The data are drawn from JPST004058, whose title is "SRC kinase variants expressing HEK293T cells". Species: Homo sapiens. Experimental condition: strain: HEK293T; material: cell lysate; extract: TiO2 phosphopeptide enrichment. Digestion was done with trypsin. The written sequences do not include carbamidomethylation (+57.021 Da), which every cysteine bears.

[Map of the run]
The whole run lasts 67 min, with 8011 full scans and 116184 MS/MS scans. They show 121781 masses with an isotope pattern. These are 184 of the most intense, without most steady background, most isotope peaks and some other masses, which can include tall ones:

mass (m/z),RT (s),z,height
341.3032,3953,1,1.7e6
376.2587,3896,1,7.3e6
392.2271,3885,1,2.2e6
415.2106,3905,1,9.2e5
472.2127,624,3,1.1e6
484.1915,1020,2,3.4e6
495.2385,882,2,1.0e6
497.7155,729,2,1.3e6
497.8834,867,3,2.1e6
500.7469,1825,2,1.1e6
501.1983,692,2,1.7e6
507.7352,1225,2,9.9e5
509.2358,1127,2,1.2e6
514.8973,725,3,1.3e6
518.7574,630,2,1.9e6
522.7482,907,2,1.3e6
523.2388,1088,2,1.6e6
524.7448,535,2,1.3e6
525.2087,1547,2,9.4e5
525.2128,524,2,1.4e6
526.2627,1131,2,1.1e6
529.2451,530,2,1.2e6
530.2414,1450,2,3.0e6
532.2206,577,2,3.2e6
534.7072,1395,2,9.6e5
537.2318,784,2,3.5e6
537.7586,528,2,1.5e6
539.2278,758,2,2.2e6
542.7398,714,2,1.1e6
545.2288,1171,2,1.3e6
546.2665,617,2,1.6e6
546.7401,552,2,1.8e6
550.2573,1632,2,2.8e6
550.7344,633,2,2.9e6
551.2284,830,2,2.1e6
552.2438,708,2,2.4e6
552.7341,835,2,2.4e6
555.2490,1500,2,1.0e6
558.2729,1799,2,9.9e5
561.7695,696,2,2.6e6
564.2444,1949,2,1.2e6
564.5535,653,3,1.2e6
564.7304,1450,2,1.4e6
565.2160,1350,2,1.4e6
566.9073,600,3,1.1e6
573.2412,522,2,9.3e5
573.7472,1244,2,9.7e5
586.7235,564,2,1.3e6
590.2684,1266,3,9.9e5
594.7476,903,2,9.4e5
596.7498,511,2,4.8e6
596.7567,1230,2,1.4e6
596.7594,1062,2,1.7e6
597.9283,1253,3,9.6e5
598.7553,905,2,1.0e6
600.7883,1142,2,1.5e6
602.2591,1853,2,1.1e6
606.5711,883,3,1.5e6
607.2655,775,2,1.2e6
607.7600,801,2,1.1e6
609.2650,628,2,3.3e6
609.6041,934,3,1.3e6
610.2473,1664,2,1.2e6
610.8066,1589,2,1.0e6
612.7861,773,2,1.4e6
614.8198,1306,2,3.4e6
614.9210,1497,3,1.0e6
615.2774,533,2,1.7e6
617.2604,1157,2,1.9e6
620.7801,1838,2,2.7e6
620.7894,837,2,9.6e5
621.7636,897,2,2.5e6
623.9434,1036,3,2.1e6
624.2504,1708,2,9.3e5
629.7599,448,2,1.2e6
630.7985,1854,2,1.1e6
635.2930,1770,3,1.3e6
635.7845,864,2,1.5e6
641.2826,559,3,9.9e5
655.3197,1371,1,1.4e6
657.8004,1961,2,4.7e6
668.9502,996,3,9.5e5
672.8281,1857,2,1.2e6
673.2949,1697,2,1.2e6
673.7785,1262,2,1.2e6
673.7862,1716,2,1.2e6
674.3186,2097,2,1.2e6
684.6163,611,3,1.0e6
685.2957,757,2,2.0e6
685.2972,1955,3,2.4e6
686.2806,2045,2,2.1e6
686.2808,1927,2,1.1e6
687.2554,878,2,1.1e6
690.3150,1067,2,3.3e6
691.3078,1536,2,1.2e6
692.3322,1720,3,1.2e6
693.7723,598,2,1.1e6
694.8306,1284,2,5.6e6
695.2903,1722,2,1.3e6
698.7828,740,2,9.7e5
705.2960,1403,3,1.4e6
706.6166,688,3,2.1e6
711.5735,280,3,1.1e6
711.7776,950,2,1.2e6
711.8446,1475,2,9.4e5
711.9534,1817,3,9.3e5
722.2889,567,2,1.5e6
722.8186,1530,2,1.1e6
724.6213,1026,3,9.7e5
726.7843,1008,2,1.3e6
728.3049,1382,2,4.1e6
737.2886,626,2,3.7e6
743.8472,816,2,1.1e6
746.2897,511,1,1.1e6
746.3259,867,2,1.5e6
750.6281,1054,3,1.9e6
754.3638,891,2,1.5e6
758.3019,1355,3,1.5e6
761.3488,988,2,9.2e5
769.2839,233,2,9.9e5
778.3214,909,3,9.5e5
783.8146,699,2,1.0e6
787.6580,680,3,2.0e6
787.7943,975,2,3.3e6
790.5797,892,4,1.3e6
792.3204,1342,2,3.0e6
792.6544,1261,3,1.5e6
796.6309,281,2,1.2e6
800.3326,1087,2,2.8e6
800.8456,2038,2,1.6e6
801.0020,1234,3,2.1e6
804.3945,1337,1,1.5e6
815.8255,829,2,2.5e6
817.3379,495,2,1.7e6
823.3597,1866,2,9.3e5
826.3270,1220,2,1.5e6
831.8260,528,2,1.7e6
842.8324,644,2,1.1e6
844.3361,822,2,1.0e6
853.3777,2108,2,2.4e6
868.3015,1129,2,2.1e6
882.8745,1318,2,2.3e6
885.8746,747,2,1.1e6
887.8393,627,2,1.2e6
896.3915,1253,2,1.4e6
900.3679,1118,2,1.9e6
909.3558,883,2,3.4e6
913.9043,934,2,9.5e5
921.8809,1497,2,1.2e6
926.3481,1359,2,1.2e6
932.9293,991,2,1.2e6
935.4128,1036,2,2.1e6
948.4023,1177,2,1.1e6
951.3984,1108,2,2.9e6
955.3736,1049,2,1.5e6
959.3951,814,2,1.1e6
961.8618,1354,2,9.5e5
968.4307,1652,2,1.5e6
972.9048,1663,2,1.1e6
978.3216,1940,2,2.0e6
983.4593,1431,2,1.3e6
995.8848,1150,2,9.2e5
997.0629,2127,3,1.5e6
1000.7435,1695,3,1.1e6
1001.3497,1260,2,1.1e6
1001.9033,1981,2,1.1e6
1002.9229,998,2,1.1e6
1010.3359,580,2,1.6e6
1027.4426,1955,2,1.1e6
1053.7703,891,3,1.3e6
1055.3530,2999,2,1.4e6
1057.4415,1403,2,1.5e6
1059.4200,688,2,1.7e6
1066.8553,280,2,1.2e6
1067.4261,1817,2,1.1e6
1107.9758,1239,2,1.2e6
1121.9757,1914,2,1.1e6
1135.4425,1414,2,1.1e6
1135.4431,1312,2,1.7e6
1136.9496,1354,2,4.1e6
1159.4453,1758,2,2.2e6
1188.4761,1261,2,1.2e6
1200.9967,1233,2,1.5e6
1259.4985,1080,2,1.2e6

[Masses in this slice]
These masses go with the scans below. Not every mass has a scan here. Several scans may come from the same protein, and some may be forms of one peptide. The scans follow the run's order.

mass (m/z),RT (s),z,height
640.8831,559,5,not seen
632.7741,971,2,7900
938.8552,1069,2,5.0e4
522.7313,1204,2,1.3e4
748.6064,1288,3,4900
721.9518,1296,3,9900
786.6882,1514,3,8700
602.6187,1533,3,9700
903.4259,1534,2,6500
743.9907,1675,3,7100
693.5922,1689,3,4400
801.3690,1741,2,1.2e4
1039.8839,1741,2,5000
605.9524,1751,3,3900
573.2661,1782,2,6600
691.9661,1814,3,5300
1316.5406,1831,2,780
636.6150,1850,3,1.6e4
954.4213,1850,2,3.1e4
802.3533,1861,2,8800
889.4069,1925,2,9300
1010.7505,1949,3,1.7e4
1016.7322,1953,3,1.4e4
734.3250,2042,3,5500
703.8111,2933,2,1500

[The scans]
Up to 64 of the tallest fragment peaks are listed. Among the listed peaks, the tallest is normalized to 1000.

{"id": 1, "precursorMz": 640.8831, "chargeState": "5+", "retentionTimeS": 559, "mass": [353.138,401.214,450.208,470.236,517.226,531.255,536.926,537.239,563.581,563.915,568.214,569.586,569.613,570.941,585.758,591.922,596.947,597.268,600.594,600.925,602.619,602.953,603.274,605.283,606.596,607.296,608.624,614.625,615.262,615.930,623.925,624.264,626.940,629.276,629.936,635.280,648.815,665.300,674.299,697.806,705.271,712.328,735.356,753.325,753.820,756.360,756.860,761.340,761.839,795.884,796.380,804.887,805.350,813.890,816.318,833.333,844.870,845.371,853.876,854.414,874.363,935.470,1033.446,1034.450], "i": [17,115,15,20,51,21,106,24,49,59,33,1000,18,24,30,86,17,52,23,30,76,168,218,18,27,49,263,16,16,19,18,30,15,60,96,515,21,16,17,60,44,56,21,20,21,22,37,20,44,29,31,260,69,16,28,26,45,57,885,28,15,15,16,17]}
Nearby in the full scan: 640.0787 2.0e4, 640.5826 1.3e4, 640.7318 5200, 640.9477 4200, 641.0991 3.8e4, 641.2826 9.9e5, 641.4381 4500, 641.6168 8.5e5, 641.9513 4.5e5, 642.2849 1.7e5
Top hit: TEASPESMLSPS(+79.97)HGSNPIEDPLEAETQHK via the M+2 peak - 0.10; or TEASPESMLSPSHGSNPIEDPLEAET(+79.97)QHK via the M+2 peak - 0.10; or TEASPESMLS(+79.97)PSHGSNPIEDPLEAETQHK via the M+2 peak - 0.05
The site of the modification is ambiguous.
Protein: Isoform 2 of Bromodomain-containing protein 8 (BRD8, Q9H0E9-2) (or a close relative), if the peptide is right
Ions assigned for the leading candidate:
ion	m/z
b6	615.26
b8	833.33
y15^2	854.41
b10	1033.45
b10 isotope	1034.45

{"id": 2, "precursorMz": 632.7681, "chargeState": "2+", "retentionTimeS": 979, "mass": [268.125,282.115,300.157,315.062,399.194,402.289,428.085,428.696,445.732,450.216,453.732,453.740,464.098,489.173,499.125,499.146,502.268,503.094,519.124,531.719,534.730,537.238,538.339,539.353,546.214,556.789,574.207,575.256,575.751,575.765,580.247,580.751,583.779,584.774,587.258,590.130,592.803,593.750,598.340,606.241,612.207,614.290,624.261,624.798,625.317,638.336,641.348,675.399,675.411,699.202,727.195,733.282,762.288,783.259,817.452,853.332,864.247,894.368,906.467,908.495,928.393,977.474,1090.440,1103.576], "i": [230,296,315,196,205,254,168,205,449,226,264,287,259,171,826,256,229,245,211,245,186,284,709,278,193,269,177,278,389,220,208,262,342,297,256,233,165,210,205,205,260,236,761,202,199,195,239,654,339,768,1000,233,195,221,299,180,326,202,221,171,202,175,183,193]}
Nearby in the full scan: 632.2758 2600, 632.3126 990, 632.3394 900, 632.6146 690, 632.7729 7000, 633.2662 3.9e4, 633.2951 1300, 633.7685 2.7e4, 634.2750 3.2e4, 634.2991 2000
Top hit: DY(+79.97)CAHHLIR - 0.99
Protein: NADH dehydrogenase [ubiquinone] 1 beta subcomplex subunit 7 (NDUFB7, P17568)
Ions assigned:
ion	m/z
y7^2	453.74
b7^2	489.17
y4	538.34
y8^2	575.26
p-H3PO4^2	583.78
b4	590.13
p-NH3^2	624.26
y5	675.40
b5	727.20
b6	864.25
y7	906.47

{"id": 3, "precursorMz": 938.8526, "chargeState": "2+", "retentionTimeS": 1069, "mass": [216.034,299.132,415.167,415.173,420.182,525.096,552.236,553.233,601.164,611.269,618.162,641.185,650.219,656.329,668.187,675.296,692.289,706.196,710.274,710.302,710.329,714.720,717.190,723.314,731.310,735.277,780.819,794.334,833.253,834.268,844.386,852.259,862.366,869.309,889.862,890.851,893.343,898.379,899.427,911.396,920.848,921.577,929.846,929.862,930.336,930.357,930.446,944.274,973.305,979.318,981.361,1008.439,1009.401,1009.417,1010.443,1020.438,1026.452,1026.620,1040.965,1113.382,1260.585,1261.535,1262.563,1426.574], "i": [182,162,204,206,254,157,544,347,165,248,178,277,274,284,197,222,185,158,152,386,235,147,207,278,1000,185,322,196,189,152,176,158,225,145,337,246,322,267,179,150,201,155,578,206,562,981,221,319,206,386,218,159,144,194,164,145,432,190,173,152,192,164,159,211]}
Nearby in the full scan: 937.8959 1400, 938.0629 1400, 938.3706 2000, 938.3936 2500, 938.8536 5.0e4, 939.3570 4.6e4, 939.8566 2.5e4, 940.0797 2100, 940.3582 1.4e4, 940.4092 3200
Top hit: Y(+79.97)GDGGSSFQSTTGHCVH - 0.55
Protein: Heterogeneous nuclear ribonucleoprotein H2 (HNRNPH2, P55795), if the peptide is right
Ions assigned:
ion	m/z
y3	415.17
y4	552.24
y6-H2O	692.29
y6	710.30
y14^2	731.31
b8-H2O	833.25
p-H3PO4^2	889.86
y8	898.38
p-H2O^2	929.85
p-NH3^2	930.34
b9	979.32
y9-H2O	1008.44
y9-NH3	1009.42
y9	1026.45

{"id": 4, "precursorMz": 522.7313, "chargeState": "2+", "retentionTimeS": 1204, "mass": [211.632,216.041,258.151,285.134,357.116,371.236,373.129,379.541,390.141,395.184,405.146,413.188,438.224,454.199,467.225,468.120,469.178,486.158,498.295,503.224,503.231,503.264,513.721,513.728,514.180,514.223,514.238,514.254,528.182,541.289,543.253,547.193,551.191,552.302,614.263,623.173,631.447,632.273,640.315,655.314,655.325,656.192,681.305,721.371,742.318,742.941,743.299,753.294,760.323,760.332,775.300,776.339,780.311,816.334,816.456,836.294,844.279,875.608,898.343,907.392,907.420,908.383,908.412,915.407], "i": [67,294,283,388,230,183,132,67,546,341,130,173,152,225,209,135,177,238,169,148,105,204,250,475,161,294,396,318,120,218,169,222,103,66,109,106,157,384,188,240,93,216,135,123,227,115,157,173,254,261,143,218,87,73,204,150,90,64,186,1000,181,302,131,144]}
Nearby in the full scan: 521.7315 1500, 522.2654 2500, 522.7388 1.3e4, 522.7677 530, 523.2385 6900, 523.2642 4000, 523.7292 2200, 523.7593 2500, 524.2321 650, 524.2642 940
Top hit: HFQELY(+79.97)K - 0.99
Protein: Protein TASOR 2 (TASOR2, Q5VWN6)
Ions assigned:
ion	m/z
imm Y(ph)	216.04
b2	285.13
y2	390.14
b3-H2O	395.18
b3	413.19
y6^2	454.20
internal-ELY(+79.97)	486.16
y3	503.22
p-H2O^2	513.73
y4-H2O	614.26
y4	632.27
b5	655.33
y5-H2O	742.32
y5-NH3	743.30
y5	760.32
b6	898.34
y6	907.39

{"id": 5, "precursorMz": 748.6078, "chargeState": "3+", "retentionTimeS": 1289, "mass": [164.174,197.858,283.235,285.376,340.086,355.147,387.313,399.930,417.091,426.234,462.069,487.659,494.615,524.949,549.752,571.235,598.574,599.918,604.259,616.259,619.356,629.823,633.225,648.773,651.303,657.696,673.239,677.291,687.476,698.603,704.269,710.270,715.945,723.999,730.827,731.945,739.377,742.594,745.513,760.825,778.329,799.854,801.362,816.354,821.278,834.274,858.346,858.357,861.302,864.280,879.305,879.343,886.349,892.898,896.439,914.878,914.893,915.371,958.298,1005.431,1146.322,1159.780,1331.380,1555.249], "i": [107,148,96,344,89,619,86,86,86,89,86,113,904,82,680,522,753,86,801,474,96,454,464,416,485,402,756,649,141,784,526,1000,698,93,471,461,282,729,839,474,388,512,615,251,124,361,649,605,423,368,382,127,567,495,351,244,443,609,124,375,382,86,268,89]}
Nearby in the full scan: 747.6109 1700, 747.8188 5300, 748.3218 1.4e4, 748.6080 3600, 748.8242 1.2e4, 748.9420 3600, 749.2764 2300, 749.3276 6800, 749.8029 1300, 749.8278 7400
Top hit: Y(+79.97)GDGGSS(+79.97)FQSTTGHCVHMR - 0.25; or Y(+79.97)GDGGS(+79.97)SFQSTTGHCVHMR - 0.25; or Y(+79.97)GDGGSSFQS(+79.97)TTGHCVHMR - 0.05
The site of the modification is ambiguous.
Protein: Heterogeneous nuclear ribonucleoprotein H2 (HNRNPH2, P55795), if the peptide is right
Ions assigned for the leading candidate:
ion	m/z
y9^2	549.75
y11-NH3^2	648.77
p-H3PO4^3	715.95
y12^2	730.83
p-H2O^3	742.59
y15^2	886.35
y16^2	914.88
b10	1146.32
b12-NH3	1331.38

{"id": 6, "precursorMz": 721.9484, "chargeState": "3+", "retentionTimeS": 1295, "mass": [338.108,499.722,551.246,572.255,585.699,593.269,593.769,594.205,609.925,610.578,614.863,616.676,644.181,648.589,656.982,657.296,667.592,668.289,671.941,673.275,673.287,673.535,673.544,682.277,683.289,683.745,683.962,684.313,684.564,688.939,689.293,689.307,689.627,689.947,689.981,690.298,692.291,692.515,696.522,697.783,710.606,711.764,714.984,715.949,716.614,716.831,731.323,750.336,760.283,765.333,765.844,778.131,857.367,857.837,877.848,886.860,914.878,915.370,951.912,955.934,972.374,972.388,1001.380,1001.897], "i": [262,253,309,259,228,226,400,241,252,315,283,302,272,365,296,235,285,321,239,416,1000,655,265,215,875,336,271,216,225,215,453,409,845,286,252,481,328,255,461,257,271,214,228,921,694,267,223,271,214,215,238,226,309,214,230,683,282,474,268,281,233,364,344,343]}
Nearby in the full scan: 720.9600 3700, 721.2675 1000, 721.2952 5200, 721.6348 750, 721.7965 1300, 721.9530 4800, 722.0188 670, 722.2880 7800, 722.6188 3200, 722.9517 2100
Top hit: YGDGGSS(+79.97)FQSTTGHCVHMR - 0.70; or YGDGGS(+79.97)SFQSTTGHCVHMR - 0.10
The site of the modification is ambiguous.
Protein: Heterogeneous nuclear ribonucleoprotein H2 (HNRNPH2, P55795), if the peptide is right
Ions assigned for the leading candidate:
ion	m/z
y10^2	593.27
y17^3	648.59
y11^2	657.30
y18^3	667.59
p-H3PO4^3	689.29
p-H3PO4^3 isotope	689.63
p-H2O^3	715.95
y13-H3PO4^2	765.33
y14^2	857.84
y15-NH3^2	877.85
y16^2	914.88
y18-H3PO4^2	951.91
y17^2	972.37

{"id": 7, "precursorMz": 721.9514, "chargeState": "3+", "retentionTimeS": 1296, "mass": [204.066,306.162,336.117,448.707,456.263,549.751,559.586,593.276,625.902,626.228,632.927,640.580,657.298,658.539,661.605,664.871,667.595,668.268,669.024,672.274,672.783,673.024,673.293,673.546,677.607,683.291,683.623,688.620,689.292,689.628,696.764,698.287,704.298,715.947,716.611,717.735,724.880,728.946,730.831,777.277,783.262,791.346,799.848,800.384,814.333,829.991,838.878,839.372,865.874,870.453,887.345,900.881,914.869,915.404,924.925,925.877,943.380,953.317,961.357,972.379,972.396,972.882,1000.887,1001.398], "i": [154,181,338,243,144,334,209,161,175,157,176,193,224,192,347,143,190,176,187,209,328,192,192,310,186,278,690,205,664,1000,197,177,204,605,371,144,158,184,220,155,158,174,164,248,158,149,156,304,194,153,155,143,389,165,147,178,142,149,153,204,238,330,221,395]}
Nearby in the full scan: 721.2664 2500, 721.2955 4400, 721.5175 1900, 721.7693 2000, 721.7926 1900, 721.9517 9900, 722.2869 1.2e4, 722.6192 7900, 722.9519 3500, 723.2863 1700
Top hit: YGDGGSS(+79.97)FQSTTGHCVHMR - 0.80; or YGDGGS(+79.97)SFQSTTGHCVHMR - 0.15
The site of the modification is ambiguous.
Protein: Heterogeneous nuclear ribonucleoprotein H2 (HNRNPH2, P55795)
Ions assigned for the leading candidate:
ion	m/z
y2	306.16
b3	336.12
y7^2	448.71
y9^2	549.75
y10^2	593.28
y11^2	657.30
y18^3	667.60
p-H3PO4^3	689.29
p-H3PO4^3 isotope	689.63
p-H2O^3	715.95
y12^2	730.83
y13^2	814.33
y6	839.37
y16-H3PO4^2	865.87
y16^2	914.87
y17^2	972.38
y17^2 isotope	972.88
y18^2	1000.89

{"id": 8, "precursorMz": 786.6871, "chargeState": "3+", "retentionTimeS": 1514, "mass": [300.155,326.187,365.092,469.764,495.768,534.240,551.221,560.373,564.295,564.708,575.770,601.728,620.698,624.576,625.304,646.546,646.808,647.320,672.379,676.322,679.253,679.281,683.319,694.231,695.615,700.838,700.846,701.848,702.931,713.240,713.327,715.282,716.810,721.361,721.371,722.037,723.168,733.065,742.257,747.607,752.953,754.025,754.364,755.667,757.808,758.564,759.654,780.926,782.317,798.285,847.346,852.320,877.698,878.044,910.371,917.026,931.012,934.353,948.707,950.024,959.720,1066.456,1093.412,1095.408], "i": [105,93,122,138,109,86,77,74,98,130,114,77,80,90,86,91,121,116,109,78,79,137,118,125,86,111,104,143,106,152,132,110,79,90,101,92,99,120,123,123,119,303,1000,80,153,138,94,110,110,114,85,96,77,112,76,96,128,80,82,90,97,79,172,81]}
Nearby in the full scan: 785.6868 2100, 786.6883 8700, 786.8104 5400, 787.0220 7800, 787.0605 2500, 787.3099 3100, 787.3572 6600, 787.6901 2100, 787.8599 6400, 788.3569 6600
Top hit: S(+79.97)AASREDLVGPEVGAS(+79.97)PQSGRK - 0.40; or SAAS(+79.97)REDLVGPEVGAS(+79.97)PQSGRK - 0.20
The site of the modification is ambiguous.
Protein: Ras-specific guanine nucleotide-releasing factor RalGPS2 (RALGPS2, Q86X27), if the peptide is right
Ions assigned for the leading candidate:
ion	m/z
y12^2	646.81
b13-H3PO4^2	647.32
y6	672.38
p-H3PO4^3	754.03
b8	910.37
b10	1066.46

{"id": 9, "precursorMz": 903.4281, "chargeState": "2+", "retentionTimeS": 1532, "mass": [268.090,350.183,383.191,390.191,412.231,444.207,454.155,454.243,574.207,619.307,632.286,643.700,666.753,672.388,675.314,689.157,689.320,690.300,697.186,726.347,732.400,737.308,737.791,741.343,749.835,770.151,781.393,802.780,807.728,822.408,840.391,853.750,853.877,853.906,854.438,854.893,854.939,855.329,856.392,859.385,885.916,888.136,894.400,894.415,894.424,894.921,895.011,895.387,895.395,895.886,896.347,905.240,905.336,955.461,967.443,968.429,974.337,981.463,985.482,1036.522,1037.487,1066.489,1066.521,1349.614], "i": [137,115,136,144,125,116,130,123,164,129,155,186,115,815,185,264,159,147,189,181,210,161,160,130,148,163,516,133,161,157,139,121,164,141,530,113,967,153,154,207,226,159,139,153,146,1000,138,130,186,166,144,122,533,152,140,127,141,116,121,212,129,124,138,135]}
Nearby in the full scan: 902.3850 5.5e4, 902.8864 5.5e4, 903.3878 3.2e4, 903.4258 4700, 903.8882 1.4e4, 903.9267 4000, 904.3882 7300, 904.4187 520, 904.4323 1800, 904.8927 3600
Top hit: EDLVGPEVGAS(+79.97)PQSGRK - 0.90
Protein: Ras-specific guanine nucleotide-releasing factor RalGPS2 (RALGPS2, Q86X27)
Ions assigned:
ion	m/z
internal-VGPE	383.19
y6	672.39
y13^2	675.31
y15-H3PO4^2	732.40
y15^2	781.39
p-H3PO4^2	854.44
p-H3PO4^2 isotope	854.94
p-H2O^2	894.42
p-NH3^2	894.92
y9	967.44
y10	1066.49
y13	1349.61

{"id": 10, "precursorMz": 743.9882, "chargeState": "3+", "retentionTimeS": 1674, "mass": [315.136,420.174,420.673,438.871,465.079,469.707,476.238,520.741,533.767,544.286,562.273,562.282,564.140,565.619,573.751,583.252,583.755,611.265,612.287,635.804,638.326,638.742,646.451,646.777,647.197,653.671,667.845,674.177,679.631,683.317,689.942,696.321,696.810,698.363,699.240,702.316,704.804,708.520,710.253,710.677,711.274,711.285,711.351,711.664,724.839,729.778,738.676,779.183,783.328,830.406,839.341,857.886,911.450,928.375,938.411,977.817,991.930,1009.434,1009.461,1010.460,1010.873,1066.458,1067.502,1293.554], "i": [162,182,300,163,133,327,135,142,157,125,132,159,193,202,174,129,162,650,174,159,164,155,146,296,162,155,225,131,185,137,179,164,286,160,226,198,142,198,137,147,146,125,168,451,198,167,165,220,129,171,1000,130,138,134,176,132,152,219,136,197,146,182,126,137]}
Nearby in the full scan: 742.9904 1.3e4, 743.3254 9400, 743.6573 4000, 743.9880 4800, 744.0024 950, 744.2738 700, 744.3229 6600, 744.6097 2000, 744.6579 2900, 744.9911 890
Top hit: S(+79.97)AASREDLVGPEVGAS(+79.97)PQSGR - 0.45; or SAAS(+79.97)REDLVGPEVGAS(+79.97)PQSGR - 0.45
The site of the modification is ambiguous.
Protein: Ras-specific guanine nucleotide-releasing factor RalGPS2 (RALGPS2, Q86X27)
Ions assigned for the leading candidate:
ion	m/z
y8^2	420.17
y9^2	469.71
y11-H3PO4^2	533.77
y5	544.29
y12-H3PO4^2	562.28
b11-NH3^2	573.75
y12^2	611.27
b12^2	646.78
b13^2	696.32
y6	711.29
b15-H3PO4^2	711.35
b14^2	724.84
y8	839.34
b9-H3PO4	911.45
y9	938.41
b9	1009.43
b10	1066.46

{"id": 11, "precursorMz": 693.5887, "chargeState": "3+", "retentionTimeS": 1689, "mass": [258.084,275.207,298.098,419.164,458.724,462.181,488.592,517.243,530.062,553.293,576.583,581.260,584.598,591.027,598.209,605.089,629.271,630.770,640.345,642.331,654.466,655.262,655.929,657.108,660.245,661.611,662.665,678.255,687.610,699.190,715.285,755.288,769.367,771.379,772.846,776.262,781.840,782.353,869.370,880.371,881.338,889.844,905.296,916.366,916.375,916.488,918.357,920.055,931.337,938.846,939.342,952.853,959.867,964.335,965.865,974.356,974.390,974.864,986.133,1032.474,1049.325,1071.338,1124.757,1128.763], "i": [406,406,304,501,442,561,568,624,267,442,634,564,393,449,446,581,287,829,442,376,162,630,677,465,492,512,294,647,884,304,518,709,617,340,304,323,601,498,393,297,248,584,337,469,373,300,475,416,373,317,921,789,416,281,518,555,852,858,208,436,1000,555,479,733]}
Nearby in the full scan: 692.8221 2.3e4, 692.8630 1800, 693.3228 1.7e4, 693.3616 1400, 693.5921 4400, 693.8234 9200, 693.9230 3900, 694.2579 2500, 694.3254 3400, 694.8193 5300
Top hit: MADTSSMDEDFES(+79.97)DYKK - 0.60; or MADTSS(+79.97)MDEDFESDYKK - 0.15; or MADTS(+79.97)SMDEDFESDYKK - 0.10
The site of the modification is ambiguous.
Protein: Ubiquitin carboxyl-terminal hydrolase 32 (USP32, Q8NFA0)
Ions assigned for the leading candidate:
ion	m/z
y2	275.21
b4	419.16
y4	553.29
y10-H3PO4^2	629.27
y10^2	678.26
y14^2	881.34
y15-H3PO4^2	889.84
y15^2	938.85
y16-NH3^2	965.87
y16^2	974.36
y16^2 isotope	974.86

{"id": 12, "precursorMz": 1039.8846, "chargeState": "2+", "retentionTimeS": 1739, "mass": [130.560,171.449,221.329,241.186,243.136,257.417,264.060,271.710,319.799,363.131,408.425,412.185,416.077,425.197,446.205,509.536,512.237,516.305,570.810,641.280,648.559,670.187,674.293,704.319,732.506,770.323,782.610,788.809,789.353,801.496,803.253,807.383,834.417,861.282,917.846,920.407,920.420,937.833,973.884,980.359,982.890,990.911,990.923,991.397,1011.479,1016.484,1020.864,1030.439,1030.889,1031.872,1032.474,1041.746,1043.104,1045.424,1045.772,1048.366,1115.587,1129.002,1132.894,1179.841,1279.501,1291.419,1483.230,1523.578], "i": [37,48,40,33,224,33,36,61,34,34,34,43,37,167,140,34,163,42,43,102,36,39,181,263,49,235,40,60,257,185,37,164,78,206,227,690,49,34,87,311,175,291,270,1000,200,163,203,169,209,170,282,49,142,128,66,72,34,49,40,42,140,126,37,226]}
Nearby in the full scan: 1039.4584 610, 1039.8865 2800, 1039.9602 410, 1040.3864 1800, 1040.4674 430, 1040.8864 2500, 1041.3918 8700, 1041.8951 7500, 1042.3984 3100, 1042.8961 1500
Top hit: KMADTSS(+79.97)MDEDFESDYK - 0.40; or KMADTS(+79.97)SMDEDFESDYK - 0.35; or KMADT(+79.97)SSMDEDFESDYK - 0.15
The site of the modification is ambiguous.
Protein: Ubiquitin carboxyl-terminal hydrolase 32 (USP32, Q8NFA0)
Ions assigned for the leading candidate:
ion	m/z
y3	425.20
b4	446.21
y4	512.24
y5	641.28
y6-H2O	770.32
b16-H3PO4^2	917.85
p-H3PO4^2	990.91
p-H2O^2	1030.89
b11	1291.42

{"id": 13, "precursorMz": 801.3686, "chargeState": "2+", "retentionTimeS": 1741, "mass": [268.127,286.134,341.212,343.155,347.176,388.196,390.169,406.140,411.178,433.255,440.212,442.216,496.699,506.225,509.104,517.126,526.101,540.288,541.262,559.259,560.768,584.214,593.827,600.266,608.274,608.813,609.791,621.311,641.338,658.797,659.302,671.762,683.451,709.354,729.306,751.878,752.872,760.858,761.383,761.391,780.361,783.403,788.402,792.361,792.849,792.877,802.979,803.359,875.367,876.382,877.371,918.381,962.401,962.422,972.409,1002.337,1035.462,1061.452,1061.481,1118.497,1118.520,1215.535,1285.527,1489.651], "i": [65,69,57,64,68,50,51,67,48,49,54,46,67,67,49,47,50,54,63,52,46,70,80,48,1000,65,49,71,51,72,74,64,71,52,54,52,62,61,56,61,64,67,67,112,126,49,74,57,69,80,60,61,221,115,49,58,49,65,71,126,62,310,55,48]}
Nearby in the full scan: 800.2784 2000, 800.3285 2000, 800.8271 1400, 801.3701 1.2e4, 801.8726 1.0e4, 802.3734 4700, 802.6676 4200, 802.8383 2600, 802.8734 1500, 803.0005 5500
Top hit: LGDTPGVSY(+79.97)SDIAAR - 0.98
Protein: Vacuolar protein sorting-associated protein 16 homolog (VPS16, Q9H269)
Ions assigned:
ion	m/z
b3-H2O	268.13
b6	541.26
internal-PGVSY(+79.97)	584.21
y11^2	608.27
y12^2	658.80
y12^2 isotope	659.30
b8-H2O	709.35
p-H2O^2	792.36
p-NH3^2	792.85
y7	875.37
y8	962.40
y9	1061.45
y10	1118.50
y11	1215.54
b12	1285.53

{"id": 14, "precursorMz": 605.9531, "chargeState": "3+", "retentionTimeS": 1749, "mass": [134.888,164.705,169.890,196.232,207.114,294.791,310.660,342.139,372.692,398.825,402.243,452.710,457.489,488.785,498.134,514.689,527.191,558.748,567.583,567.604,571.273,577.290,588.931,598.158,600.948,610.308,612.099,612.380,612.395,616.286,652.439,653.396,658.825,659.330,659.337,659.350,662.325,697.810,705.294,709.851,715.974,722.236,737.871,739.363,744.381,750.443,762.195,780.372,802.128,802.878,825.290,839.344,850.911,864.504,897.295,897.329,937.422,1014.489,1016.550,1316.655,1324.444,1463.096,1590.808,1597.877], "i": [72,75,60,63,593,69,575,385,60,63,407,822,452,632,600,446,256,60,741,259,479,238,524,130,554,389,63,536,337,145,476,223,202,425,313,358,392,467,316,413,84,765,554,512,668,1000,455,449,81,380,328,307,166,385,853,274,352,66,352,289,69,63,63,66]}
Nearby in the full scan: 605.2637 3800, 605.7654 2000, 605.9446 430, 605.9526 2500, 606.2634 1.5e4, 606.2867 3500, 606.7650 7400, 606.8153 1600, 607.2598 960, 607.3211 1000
Top hit: DPEGTPY(+79.97)INHPIGVAR - 0.90
Protein: Guanosine-3',5'-bis(diphosphate) 3'-pyrophosphohydrolase MESH1 (HDDC3, Q8N4P3)
Ions assigned:
ion	m/z
y4	402.24
y9^2	488.79
y15^3	567.60
y10^2	610.31
y6	612.38
y11^2	658.83
y13^2	737.87
y15^2	850.91
y11	1316.66

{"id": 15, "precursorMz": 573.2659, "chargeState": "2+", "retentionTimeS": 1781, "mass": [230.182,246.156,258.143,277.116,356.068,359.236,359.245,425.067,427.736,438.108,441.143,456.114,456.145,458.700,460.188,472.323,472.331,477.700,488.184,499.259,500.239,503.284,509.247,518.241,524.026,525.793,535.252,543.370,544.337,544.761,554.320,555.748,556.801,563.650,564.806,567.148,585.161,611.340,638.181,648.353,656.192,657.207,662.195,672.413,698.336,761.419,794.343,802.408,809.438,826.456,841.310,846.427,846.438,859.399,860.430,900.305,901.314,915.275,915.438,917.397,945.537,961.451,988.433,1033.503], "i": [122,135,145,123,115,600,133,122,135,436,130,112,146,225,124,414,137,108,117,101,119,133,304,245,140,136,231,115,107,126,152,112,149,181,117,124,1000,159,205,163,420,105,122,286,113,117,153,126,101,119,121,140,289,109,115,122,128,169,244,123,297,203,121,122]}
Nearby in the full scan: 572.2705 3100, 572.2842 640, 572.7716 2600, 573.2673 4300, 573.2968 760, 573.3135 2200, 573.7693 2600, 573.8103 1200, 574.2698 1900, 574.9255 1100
Top hit: ETY(+79.97)EALLAR - 0.99
Protein: Structural maintenance of chromosomes protein 2 (SMC2, O95347)
Ions assigned:
ion	m/z
y2	246.16
y3	359.24
b3-H2O	456.11
y4	472.32
y8-NH3^2	500.24
y5	543.37
b4-H2O	585.16
b5-H2O	656.19
y6	672.41
y7	915.44

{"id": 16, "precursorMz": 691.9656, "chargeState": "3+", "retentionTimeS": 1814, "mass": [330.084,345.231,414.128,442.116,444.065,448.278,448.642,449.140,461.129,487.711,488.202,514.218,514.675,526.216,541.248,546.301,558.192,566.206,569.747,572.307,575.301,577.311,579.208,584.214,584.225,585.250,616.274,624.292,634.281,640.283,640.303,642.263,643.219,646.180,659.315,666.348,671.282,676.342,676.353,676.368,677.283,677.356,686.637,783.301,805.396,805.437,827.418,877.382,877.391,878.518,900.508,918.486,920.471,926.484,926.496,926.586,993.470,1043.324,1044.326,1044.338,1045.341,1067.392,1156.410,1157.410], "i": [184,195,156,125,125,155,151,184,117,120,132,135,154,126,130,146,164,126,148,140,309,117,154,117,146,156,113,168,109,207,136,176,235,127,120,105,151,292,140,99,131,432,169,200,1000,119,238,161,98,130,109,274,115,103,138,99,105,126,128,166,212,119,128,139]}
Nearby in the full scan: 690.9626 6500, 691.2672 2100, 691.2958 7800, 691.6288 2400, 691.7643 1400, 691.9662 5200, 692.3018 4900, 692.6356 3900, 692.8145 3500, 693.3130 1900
Top hit: HCASQY(+79.97)SELLETTETPK - 0.90
Protein: Isoform 2 of Bromodomain-containing protein 8 (BRD8, Q9H0E9-2) (or a close relative)
Ions assigned:
ion	m/z
b6^2	414.13
b7-H2O^2	448.64
b7-NH3^2	449.14
b5-H2O	566.21
y5	575.30
b5	584.23
p-H3PO4^3	659.32
y6	676.35
y7	805.40
y8	918.49
b8	1043.32
b8 isotope	1044.33
b9	1156.41
b9 isotope	1157.41

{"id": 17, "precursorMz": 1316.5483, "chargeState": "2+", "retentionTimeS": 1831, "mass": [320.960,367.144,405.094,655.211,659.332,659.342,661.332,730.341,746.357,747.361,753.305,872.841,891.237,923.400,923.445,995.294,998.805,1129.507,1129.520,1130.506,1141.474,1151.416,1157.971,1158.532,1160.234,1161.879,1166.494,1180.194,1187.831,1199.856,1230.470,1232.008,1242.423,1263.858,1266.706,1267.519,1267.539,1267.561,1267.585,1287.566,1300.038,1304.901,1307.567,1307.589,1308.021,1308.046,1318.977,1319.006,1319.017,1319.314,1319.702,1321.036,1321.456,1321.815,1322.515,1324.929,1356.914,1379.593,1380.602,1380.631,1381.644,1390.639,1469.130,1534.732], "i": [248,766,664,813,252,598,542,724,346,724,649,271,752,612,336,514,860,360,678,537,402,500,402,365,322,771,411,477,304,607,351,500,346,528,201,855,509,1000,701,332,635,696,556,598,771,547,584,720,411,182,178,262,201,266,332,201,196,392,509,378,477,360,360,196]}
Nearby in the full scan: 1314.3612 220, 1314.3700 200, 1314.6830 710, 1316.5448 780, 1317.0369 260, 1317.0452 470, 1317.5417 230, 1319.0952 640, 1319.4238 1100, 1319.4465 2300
Top hit: GLNTSQESDDDILDES(+79.97)SSPEGTQK - 0.25; or GLNTSQESDDDILDESS(+79.97)SPEGTQK - 0.25; or GLNTSQESDDDILDESSS(+79.97)PEGTQK - 0.05
The site of the modification is ambiguous.
Protein: Rho guanine nucleotide exchange factor 16 (ARHGEF16, Q5VV41), if the peptide is right
Ions assigned for the leading candidate:
ion	m/z
y6	659.33
b7	730.34
y7	746.36
p-H3PO4^2	1267.56
p-NH3^2	1308.02

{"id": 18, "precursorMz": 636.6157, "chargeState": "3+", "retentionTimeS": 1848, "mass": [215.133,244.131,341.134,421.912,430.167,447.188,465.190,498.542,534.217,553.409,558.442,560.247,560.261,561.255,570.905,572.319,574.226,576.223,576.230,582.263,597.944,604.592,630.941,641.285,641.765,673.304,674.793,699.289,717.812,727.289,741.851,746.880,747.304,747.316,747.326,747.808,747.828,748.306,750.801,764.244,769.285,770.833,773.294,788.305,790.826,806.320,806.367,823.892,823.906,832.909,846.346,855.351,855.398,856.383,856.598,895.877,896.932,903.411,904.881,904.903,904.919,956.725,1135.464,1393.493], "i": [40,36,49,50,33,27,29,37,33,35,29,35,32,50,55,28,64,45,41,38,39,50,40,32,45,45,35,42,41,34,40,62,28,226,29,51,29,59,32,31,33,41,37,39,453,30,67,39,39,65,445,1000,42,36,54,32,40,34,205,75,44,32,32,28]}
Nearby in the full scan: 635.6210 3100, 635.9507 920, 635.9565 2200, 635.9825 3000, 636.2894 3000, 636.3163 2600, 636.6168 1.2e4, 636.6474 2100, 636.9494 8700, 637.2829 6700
Top hit: VVESPDFSKDEDY(+79.97)LGK - 0.85
Protein: SEC23-interacting protein (SEC23IP, Q9Y6Y8)
Ions assigned:
ion	m/z
internal-SPDF	447.19
y4	560.25
p-NH3^3	630.94
y10^2	641.29
b12^2	674.79
y12^2	747.32
y13^2	790.83
y14-H2O^2	846.35
y14^2	855.35
y15-H2O^2	895.88
y15^2	904.88

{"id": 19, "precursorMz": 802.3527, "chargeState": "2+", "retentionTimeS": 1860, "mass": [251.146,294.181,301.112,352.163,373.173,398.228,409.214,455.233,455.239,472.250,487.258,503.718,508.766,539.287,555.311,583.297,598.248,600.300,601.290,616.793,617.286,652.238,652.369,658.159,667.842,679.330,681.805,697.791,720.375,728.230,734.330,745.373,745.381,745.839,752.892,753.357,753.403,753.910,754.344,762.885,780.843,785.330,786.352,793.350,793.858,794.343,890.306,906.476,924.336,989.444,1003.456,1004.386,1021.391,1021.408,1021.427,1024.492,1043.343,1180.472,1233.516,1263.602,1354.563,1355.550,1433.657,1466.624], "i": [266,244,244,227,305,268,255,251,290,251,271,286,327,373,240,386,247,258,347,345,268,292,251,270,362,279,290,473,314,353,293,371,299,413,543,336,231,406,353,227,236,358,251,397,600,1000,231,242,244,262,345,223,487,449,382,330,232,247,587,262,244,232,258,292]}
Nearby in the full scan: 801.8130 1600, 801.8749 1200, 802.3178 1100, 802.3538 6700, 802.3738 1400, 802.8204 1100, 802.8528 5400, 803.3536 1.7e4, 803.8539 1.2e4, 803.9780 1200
Top hit: HLFGQPNSAY(+79.97)DFK - 0.98
Protein: Structural maintenance of chromosomes protein 2 (SMC2, O95347)
Ions assigned:
ion	m/z
b2	251.15
y2	294.18
y3	409.21
b4	455.24
b5	583.30
b10^2	598.25
y4	652.24
p-H3PO4^2	753.36
p-H2O^2	793.35
p-H2O^2 isotope	793.86
y7	924.34
y8-NH3	1004.39
y8	1021.41
y12	1466.62

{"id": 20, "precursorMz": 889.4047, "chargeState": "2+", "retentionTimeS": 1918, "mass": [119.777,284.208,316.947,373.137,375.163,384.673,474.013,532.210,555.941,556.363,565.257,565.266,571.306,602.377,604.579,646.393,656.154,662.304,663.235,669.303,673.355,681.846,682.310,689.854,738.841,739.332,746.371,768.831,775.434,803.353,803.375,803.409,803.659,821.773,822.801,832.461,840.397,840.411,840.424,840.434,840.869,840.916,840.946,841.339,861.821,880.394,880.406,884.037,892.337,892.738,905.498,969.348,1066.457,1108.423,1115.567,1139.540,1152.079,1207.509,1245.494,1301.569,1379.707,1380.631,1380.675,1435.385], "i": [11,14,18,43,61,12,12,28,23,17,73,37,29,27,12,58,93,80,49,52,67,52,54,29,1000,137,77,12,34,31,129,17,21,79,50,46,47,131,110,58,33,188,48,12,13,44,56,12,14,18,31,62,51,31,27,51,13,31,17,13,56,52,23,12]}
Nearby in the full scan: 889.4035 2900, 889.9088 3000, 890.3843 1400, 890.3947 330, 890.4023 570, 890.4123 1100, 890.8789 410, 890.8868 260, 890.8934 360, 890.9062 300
Top hit: ATEPPS(+79.97)PDAGELSLASR - 0.99
Protein: ATP-dependent RNA helicase SUPV3L1, mitochondrial (SUPV3L1, Q8IYB8)
Ions assigned:
ion	m/z
internal-DAGE	373.14
b6-H3PO4	565.26
y6	646.39
b7-H3PO4	662.30
b6	663.24
y14-H3PO4^2	689.85
y14^2	738.84
y7	775.43
y15^2	803.35
y8	832.46
p-H3PO4^2	840.41
p-H2O^2	880.39
y11	1115.57
b12	1245.49

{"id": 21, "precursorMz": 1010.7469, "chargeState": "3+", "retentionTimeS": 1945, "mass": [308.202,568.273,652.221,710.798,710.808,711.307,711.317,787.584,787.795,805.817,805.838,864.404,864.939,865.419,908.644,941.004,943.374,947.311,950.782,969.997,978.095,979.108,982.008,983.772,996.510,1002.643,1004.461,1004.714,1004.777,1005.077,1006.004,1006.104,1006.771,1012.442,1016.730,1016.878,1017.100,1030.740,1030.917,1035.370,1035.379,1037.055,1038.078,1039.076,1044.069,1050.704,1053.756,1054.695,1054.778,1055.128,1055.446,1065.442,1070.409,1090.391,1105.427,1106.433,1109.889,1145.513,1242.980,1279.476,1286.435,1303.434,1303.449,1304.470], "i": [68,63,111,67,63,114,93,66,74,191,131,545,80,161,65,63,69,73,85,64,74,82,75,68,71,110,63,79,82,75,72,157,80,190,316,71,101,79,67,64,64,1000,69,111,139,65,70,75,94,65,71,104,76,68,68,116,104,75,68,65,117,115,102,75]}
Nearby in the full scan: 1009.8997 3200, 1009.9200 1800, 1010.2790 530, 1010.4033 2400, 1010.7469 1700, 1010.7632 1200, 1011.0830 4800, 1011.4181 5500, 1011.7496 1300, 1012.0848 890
Top hit: ERECS(+79.97)PSS(+79.97)PLPPLPEDEEGSEVTNSK - 0.40; or ERECSPS(+79.97)S(+79.97)PLPPLPEDEEGSEVTNSK - 0.10; or ERECS(+79.97)PS(+79.97)SPLPPLPEDEEGSEVTNSK - 0.10
The site of the modification is ambiguous.
Protein: Protein lin-37 homolog (LIN37, Q96GY3), if the peptide is right
Ions assigned for the leading candidate:
ion	m/z
b10^2	652.22
y13^2	710.81
b13^2	805.82
y16^2	864.40
p-H3PO4^3	978.10
p-NH3^3	1005.08
b18^2	1105.43
b10-NH3	1286.44
b10	1303.45

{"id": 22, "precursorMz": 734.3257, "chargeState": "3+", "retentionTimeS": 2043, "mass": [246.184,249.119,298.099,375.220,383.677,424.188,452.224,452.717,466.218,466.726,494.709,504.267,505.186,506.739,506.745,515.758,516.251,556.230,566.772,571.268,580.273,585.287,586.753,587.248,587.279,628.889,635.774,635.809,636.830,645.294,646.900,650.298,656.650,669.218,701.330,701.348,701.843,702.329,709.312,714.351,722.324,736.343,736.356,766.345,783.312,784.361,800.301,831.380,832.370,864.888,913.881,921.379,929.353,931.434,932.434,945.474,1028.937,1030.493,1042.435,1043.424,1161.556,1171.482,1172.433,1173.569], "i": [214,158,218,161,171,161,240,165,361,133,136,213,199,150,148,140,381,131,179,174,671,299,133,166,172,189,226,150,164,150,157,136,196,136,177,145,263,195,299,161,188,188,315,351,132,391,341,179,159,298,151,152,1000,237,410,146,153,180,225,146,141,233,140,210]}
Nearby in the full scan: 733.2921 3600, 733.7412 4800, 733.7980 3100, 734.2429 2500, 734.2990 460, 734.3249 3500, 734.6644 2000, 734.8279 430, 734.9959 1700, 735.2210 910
Top hit: EGRPSGEAFVELES(+79.97)EEEVK - 0.99
Protein: Heterogeneous nuclear ribonucleoprotein H2 (HNRNPH2, P55795)
Ions assigned:
ion	m/z
y2	246.18
y3	375.22
b8-H2O^2	383.68
b9^2	466.22
y4	504.27
b10-H2O^2	506.75
b10^2	515.76
b11-H2O^2	571.27
b11^2	580.27
y10^2	635.77
b13^2	701.33
y6-H3PO4	702.33
y11^2	709.31
b8-H2O	766.35
b8	784.36
y6	800.30
y7-H3PO4	831.38
b16-H3PO4^2	864.89
b16^2	913.88
y16-NH3^2	921.38
y7	929.35
b9	931.43
b10	1030.49
y8	1042.44
y9	1171.48

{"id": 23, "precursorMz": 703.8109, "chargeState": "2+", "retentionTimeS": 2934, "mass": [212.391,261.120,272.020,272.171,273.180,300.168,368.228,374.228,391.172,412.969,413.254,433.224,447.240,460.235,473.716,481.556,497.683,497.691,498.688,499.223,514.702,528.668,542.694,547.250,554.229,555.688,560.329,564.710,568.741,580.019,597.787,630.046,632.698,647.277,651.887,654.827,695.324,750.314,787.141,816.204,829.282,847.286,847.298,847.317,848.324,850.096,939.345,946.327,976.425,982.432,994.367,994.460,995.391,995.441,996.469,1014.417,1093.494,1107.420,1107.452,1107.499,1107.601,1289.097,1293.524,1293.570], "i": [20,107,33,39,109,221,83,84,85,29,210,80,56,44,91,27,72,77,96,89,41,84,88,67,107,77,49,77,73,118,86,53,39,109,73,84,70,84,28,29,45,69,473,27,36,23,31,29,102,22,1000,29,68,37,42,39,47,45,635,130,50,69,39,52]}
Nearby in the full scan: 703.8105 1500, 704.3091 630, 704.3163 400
Top hit: LWLFGY(+79.97)DEQR - 0.99
Protein: Ubiquitin-like-conjugating enzyme ATG3 (ATG3, Q9NT62)
Ions assigned:
ion	m/z
a2	272.17
b2	300.17
b3	413.25
internal-WLF	447.24
y7^2	497.68
y4	547.25
y8^2	554.23
b4	560.33
y9^2	647.28
p-H3PO4^2	654.83
y6-H2O	829.28
y6	847.30
y7	994.37
y8	1107.45
y9	1293.52

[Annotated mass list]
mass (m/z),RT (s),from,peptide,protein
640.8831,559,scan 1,TEASPESMLSPS(+79.97)HGSNPIEDPLEAETQHK via the M+2 peak (only a guess),"BRD8 (or a close relative), if the peptide is right"
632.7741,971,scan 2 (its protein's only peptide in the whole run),DY(+79.97)CAHHLIR,NDUFB7 (rests on one peptide)
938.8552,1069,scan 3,Y(+79.97)GDGGSSFQSTTGHCVH (uncertain),"HNRNPH2, if the peptide is right"
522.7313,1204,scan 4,HFQELY(+79.97)K,TASOR2
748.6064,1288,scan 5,Y(+79.97)GDGGSS(+79.97)FQSTTGHCVHMR (only a guess),"HNRNPH2, if the peptide is right"
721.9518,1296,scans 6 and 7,YGDGGSS(+79.97)FQSTTGHCVHMR (site uncertain),HNRNPH2
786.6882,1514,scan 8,S(+79.97)AASREDLVGPEVGAS(+79.97)PQSGRK (only a guess),"RALGPS2, if the peptide is right"
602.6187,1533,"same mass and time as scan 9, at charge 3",EDLVGPEVGAS(+79.97)PQSGRK,RALGPS2
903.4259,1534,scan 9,EDLVGPEVGAS(+79.97)PQSGRK,RALGPS2
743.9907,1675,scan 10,S(+79.97)AASREDLVGPEVGAS(+79.97)PQSGR (site uncertain),RALGPS2
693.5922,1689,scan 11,MADTSSMDEDFES(+79.97)DYKK (site uncertain),USP32
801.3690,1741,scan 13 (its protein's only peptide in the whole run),LGDTPGVSY(+79.97)SDIAAR,VPS16 (rests on one peptide)
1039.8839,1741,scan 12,KMADTSS(+79.97)MDEDFESDYK (site uncertain),USP32
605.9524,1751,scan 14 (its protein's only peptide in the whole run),DPEGTPY(+79.97)INHPIGVAR,HDDC3 (rests on one peptide)
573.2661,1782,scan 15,ETY(+79.97)EALLAR,SMC2
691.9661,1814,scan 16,HCASQY(+79.97)SELLETTETPK,BRD8 (or a close relative)
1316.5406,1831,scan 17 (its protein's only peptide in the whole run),GLNTSQESDDDILDES(+79.97)SSPEGTQK (only a guess),"ARHGEF16, if the peptide is right (rests on one peptide)"
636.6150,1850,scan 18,VVESPDFSKDEDY(+79.97)LGK,SEC23IP
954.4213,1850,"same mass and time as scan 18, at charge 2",VVESPDFSKDEDY(+79.97)LGK,SEC23IP
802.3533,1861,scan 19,HLFGQPNSAY(+79.97)DFK,SMC2
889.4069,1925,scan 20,ATEPPS(+79.97)PDAGELSLASR,SUPV3L1
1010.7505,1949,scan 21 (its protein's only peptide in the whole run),ERECS(+79.97)PSS(+79.97)PLPPLPEDEEGSEVTNSK (only a guess),"LIN37, if the peptide is right (rests on one peptide)"
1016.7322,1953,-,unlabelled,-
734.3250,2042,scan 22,EGRPSGEAFVELES(+79.97)EEEVK,HNRNPH2
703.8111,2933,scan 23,LWLFGY(+79.97)DEQR,ATG3

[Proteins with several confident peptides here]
- Scans 7 and 22: 2 peptides of Heterogeneous nuclear ribonucleoprotein H2 (HNRNPH2, P55795). These scans cover residues 50-68 and 276-294 of its 449 residues. Scans 3, 5 and 6 may belong here too.
- Scans 9 and 10: 2 peptides of Ras-specific guanine nucleotide-releasing factor RalGPS2 (RALGPS2, Q86X27). These scans cover residues 293-314 of its 583 residues. Scan 8 may belong here too.
- Scans 11 and 12: 2 peptides of Ubiquitin carboxyl-terminal hydrolase 32 (USP32, Q8NFA0). These scans cover residues 1582-1599 of its 1604 residues.
- Scans 15 and 19: 2 peptides of Structural maintenance of chromosomes protein 2 (SMC2, O95347). These scans cover residues 494-502 and 946-958 of its 1197 residues.